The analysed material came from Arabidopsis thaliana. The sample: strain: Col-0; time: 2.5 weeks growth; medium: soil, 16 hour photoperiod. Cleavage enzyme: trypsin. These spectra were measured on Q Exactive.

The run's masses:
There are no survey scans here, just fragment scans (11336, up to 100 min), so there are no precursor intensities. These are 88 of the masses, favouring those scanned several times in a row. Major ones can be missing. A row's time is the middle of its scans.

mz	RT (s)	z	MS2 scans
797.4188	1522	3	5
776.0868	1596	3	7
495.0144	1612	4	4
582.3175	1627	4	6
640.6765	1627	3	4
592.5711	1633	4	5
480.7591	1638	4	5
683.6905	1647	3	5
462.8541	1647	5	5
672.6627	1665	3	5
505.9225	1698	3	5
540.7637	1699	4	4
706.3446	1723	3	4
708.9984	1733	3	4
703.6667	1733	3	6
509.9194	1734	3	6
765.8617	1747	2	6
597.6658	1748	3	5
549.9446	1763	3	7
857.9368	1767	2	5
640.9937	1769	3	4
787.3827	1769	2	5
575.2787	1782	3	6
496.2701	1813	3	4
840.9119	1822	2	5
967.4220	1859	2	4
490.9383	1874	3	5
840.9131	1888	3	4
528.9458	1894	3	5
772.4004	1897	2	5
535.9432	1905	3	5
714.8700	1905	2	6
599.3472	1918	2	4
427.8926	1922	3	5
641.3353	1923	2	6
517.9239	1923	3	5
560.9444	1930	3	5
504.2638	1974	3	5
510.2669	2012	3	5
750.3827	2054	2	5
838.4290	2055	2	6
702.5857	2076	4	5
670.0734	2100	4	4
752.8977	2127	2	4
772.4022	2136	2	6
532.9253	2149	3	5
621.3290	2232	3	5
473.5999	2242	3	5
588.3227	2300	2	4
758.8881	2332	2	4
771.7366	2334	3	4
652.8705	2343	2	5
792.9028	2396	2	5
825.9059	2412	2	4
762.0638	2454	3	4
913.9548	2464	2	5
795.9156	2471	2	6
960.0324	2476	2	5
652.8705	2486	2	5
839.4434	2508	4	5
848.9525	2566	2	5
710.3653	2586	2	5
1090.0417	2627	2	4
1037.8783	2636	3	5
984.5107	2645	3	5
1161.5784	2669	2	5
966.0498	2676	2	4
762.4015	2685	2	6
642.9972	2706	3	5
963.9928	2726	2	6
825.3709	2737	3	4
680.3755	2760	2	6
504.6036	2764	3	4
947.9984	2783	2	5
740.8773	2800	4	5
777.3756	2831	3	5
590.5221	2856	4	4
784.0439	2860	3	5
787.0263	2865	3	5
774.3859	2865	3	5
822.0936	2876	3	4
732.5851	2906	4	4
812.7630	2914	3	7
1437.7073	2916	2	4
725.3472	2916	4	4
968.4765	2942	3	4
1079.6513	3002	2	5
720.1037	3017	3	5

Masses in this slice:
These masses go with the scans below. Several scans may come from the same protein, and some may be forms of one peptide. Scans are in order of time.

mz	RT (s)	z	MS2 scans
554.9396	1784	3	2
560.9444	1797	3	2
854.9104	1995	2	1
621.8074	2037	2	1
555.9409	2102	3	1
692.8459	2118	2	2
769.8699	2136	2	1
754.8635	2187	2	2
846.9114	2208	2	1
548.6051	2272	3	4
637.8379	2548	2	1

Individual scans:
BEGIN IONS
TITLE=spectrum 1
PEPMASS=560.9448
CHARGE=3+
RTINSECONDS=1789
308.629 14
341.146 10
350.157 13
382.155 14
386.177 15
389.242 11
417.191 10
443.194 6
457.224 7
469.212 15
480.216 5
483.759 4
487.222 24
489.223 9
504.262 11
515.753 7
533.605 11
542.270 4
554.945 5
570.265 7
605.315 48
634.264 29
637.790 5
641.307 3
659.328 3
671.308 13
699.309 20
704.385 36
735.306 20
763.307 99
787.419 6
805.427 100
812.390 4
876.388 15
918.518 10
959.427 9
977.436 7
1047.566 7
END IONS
Identified fragments: 308.629 -> b5-H2O^2; 382.155 -> b6^2; 386.177 -> b3; 389.242 -> y3; 469.212 -> b4-H2O; 480.216 -> b8-H2O^2; 487.222 -> b4; 489.223 -> b8^2; 504.262 -> y4; 554.945 -> p-H2O^3; 570.265 -> b5-CH4SO; 605.315 -> y5; 634.264 -> b5; 637.790 -> b11-H2O^2; 699.309 -> b6-CH4SO; 704.385 -> y6; 735.306 -> a6; 763.307 -> b6; 787.419 -> y7-H2O; 805.427 -> y7; 812.390 -> b7-CH4SO; 876.388 -> b7; 918.518 -> y8; 959.427 -> b8-H2O; 977.436 -> b8; 1047.566 -> y9
Assignment: RNDTM[Oxidation]ELTVTDIEK
Conf.: 99%
From: ATP synthase subunit delta, chloroplastic (ATPD, Q9SSS9)

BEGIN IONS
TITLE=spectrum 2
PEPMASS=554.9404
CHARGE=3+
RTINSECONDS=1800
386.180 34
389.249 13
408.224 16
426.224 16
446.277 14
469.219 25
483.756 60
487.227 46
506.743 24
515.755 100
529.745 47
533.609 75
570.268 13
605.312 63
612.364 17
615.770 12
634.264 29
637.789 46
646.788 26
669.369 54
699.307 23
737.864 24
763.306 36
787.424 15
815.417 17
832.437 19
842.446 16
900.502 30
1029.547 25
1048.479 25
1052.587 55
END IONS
Compared with scan 1, this peptide measures about 18.01 Da lighter. The peaks in common include scan 1's b3, b4, b5, b6 and y5. Shifted by that mass: scan 1's y7 to 787.424, y8 to 900.502, y9 to 1029.547.
Identified fragments: 386.180 -> b3; 469.219 -> b4-H2O; 487.227 -> b4; 529.745 -> b9^2; 533.609 -> p-CH4SO^3; 570.268 -> b5-CH4SO; 605.312 -> y5; 634.264 -> b5; 637.789 -> b11^2; 699.307 -> b6-CH4SO; 763.306 -> b6; 787.424 -> y7; 900.502 -> y8; 1029.547 -> y9
Assignment: RNDTM[Oxidation]ELT[Dehydrated]VTDIEK
Conf.: 75%
Alternatives: RNDTM[Oxidation]ELTVTD[Dehydrated]IEK (confidence 10%)
Too few site-determining ions to place the modification firmly.
From: ATP synthase subunit delta, chloroplastic (ATPD, Q9SSS9)

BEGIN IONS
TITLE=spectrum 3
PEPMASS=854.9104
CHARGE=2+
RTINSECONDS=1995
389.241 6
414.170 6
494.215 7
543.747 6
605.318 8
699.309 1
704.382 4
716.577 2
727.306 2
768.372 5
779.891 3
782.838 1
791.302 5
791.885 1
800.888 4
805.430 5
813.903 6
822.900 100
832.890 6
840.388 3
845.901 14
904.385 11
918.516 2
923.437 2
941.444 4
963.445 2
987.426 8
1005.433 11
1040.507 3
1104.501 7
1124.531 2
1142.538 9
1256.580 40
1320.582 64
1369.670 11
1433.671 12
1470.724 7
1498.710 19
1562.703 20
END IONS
Against scan 1, the neutral mass is about 27.99 Da heavier. Recurring here: scan 1's y3, y5, y6, y7 and y8. Shifted by that mass: scan 1's b3 to 414.170, b6 to 791.302, b7 to 904.385, b8 to 1005.433.
Identified fragments: 389.241 -> y3; 414.170 -> b3; 494.215 -> b8-H2O^2; 543.747 -> b9-H2O^2; 605.318 -> y5; 704.382 -> y6; 727.306 -> b6-CH4SO; 791.302 -> b6; 805.430 -> y7; 840.388 -> b7-CH4SO; 845.901 -> p-H2O^2; 904.385 -> b7; 918.516 -> y8; 987.426 -> b8-H2O; 1005.433 -> b8; 1040.507 -> b9-CH4SO; 1104.501 -> b9; 1256.580 -> b11-CH4SO; 1320.582 -> b11; 1369.670 -> b12-CH4SO; 1433.671 -> b12; 1498.710 -> b13-CH4SO; 1562.703 -> b13
Assignment: [Formyl]-RNDTM[Oxidation]ELTVTDIEK
Conf.: 60%
Alternatives: RNDT[Formyl]M[Oxidation]ELTVTDIEK (confidence 15%)
Too few site-determining ions to place the modification firmly.
From: ATP synthase subunit delta, chloroplastic (ATPD, Q9SSS9), if the peptide is right

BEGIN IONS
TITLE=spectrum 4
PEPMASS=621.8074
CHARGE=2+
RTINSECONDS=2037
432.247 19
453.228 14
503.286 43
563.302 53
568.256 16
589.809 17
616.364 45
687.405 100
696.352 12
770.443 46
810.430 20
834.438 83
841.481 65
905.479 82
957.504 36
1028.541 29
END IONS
Identified fragments: 432.247 -> y4; 503.286 -> y5; 589.809 -> p-CH4SO^2; 616.364 -> y6; 687.405 -> y7; 770.443 -> y8-CH4SO; 834.438 -> y8; 841.481 -> y9-CH4SO; 905.479 -> y9
Assignment: SSYAM[Oxidation]ALADVAK
Conf.: 99%
From: ATP synthase subunit delta, chloroplastic (ATPD, Q9SSS9)

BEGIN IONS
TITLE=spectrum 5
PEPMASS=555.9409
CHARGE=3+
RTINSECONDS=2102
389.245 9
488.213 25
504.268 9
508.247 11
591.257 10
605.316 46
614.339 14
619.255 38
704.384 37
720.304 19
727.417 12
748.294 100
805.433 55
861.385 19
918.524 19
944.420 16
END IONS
Against scan 1, this peptide measures about 15.01 Da lighter. Recurring here: that scan's y3, y4, y5, y6, y7 and y8. Shifted by that mass: that scan's b5 to 619.255, b6 to 748.294, b7 to 861.385.
Identified fragments: 389.245 -> y3; 488.213 -> b4; 504.268 -> y4; 591.257 -> a5; 605.316 -> y5; 619.255 -> b5; 704.384 -> y6; 720.304 -> a6; 748.294 -> b6; 805.433 -> y7; 861.385 -> b7; 918.524 -> y8; 944.420 -> b8-H2O
Assignment: RN[Deamidated]DTMELTVTDIEK
Conf.: 95%
From: ATP synthase subunit delta, chloroplastic (ATPD, Q9SSS9)

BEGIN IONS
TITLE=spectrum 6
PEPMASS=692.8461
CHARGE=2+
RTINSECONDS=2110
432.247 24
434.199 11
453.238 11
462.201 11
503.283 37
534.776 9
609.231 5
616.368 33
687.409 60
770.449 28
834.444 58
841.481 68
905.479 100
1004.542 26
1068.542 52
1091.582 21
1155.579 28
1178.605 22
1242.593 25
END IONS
Compared with scan 4, the neutral mass is about 142.08 Da heavier. Recurring here: that scan's y4, y5, y6, y7, y8 and y9.
Identified fragments: 432.247 -> y4; 453.238 -> y9^2; 462.201 -> b5-H2O; 503.283 -> y5; 534.776 -> y10^2; 616.368 -> y6; 687.409 -> y7; 834.444 -> y8; 841.481 -> y9-CH4SO; 905.479 -> y9; 1004.542 -> y10-CH4SO; 1068.542 -> y10; 1091.582 -> y11-CH4SO; 1155.579 -> y11; 1178.605 -> y12-CH4SO; 1242.593 -> y12
Assignment: AASSYAM[Oxidation]ALADVAK
Conf.: 99%
From: ATP synthase subunit delta, chloroplastic (ATPD, Q9SSS9)

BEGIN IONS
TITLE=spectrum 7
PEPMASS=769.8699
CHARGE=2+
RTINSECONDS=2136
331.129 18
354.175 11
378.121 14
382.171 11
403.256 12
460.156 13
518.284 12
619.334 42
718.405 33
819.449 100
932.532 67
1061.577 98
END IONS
Identified fragments: 331.129 -> b3; 403.256 -> y3; 460.156 -> b4-H2O; 518.284 -> y4; 619.334 -> y5; 718.405 -> y6; 819.449 -> y7; 932.532 -> y8; 1061.577 -> y9
Assignment: NDTM[Oxidation]ELTVTDIE[Methyl]K
Conf.: 80%
Alternatives: NDTM[Oxidation]ELTVTD[Methyl]IEK (confidence 5%)
Too few site-determining ions to place the modification firmly.
From: ATP synthase subunit delta, chloroplastic (ATPD, Q9SSS9)

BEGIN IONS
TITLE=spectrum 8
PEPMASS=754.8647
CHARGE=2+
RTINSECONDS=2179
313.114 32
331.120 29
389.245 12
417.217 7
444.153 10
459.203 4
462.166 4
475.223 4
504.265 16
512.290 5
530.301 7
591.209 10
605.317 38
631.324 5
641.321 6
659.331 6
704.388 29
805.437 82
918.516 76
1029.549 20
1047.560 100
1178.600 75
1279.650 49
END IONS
Against scan 5, this peptide measures about 157.09 Da lighter. The peaks in common include scan 5's y3, y4, y5, y6, y7 and y8. Moved by the same mass: that scan's b5 to 462.166 (b4 here), b6 to 591.209 (b5 here).
Identified fragments: 313.114 -> b3-H2O; 389.245 -> y3; 444.153 -> b4-H2O; 462.166 -> b4; 475.223 -> internal TMEL; 504.265 -> y4; 591.209 -> b5; 605.317 -> y5; 631.324 -> y11-H2O^2; 704.388 -> y6; 805.437 -> y7; 918.516 -> y8; 1029.549 -> y9-H2O; 1047.560 -> y9; 1178.600 -> y10; 1279.650 -> y11
Assignment: NDTMELTVTDIEK
Conf.: 99%
From: ATP synthase subunit delta, chloroplastic (ATPD, Q9SSS9)

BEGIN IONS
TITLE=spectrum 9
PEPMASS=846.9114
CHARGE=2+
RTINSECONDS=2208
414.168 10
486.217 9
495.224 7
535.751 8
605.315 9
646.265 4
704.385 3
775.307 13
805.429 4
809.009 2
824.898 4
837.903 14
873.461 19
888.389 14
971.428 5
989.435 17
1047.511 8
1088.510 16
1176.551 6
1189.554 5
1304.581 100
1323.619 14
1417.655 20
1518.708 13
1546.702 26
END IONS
Identified fragments: 414.168 -> b3; 486.217 -> b8-H2O^2; 495.224 -> b8^2; 535.751 -> b9-H2O^2; 605.315 -> y5; 646.265 -> b5; 704.385 -> y6; 775.307 -> b6; 805.429 -> y7; 837.903 -> p-H2O^2; 888.389 -> b7; 971.428 -> b8-H2O; 989.435 -> b8; 1088.510 -> b9; 1189.554 -> b10; 1304.581 -> b11; 1417.655 -> b12; 1518.708 -> a13; 1546.702 -> b13
Assignment: [Formyl]-RNDTMELTVTDIEK
Conf.: 40%
Alternatives: RNDT[Formyl]MELTVTDIEK (confidence 25%)
Too few site-determining ions to place the modification firmly.
From: ATP synthase subunit delta, chloroplastic (ATPD, Q9SSS9), if the peptide is right

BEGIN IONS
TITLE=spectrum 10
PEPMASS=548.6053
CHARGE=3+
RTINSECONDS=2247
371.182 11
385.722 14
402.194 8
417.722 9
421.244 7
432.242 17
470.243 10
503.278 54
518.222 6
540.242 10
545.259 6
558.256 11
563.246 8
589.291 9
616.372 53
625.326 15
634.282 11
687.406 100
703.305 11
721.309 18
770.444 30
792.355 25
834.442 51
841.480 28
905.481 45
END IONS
Relative to scan 6, this peptide measures about 259.12 Da heavier. The peaks in common include that scan's y4, y5, y6, y7, y8 and y9.
Identified fragments: 385.722 -> y8-CH4SO^2; 402.194 -> b5; 417.722 -> y8^2; 432.242 -> y4; 503.278 -> y5; 558.256 -> b7-H2O; 616.372 -> y6; 687.406 -> y7; 721.309 -> b8-H2O; 770.444 -> y8-CH4SO; 792.355 -> b9-H2O; 834.442 -> y8; 841.480 -> y9-CH4SO; 905.481 -> y9
Assignment: SATAASSYAM[Oxidation]ALADVAK
Conf.: 90%
From: ATP synthase subunit delta, chloroplastic (ATPD, Q9SSS9)

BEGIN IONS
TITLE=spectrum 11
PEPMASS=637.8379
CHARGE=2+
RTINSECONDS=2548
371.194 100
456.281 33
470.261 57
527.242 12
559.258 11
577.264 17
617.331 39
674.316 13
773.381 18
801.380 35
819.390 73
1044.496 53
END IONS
Identified fragments: 371.194 -> b3; 456.281 -> y4; 470.261 -> b4; 617.331 -> b5; 801.380 -> b7-H2O; 819.390 -> b7; 1044.496 -> b9
Assignment: LEQVFSDPQVL
Conf.: 99%
From: ATP synthase subunit delta, chloroplastic (ATPD, Q9SSS9)

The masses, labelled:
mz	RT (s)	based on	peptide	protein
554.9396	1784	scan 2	RNDTM[Oxidation]ELT[Dehydrated]VTDIEK (site uncertain)	ATPD
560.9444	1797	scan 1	RNDTM[Oxidation]ELTVTDIEK	ATPD
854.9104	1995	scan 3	[Formyl]-RNDTM[Oxidation]ELTVTDIEK (uncertain)	ATPD, if the peptide is right
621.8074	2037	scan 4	SSYAM[Oxidation]ALADVAK	ATPD
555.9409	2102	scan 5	RN[Deamidated]DTMELTVTDIEK	ATPD
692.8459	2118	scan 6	AASSYAM[Oxidation]ALADVAK	ATPD
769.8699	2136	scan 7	NDTM[Oxidation]ELTVTDIE[Methyl]K (site uncertain)	ATPD
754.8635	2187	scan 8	NDTMELTVTDIEK	ATPD
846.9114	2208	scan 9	[Formyl]-RNDTMELTVTDIEK (only a guess)	ATPD, if the peptide is right
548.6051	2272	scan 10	SATAASSYAM[Oxidation]ALADVAK	ATPD
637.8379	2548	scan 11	LEQVFSDPQVL	ATPD

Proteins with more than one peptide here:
- Scans 1, 2, 4, 5, 6, 7, 8, 10 and 11: 6 peptides of ATP synthase subunit delta, chloroplastic (ATPD, Q9SSS9). These scans cover residues 48-89 of its 234 residues. Scans 3 and 9 may belong here too.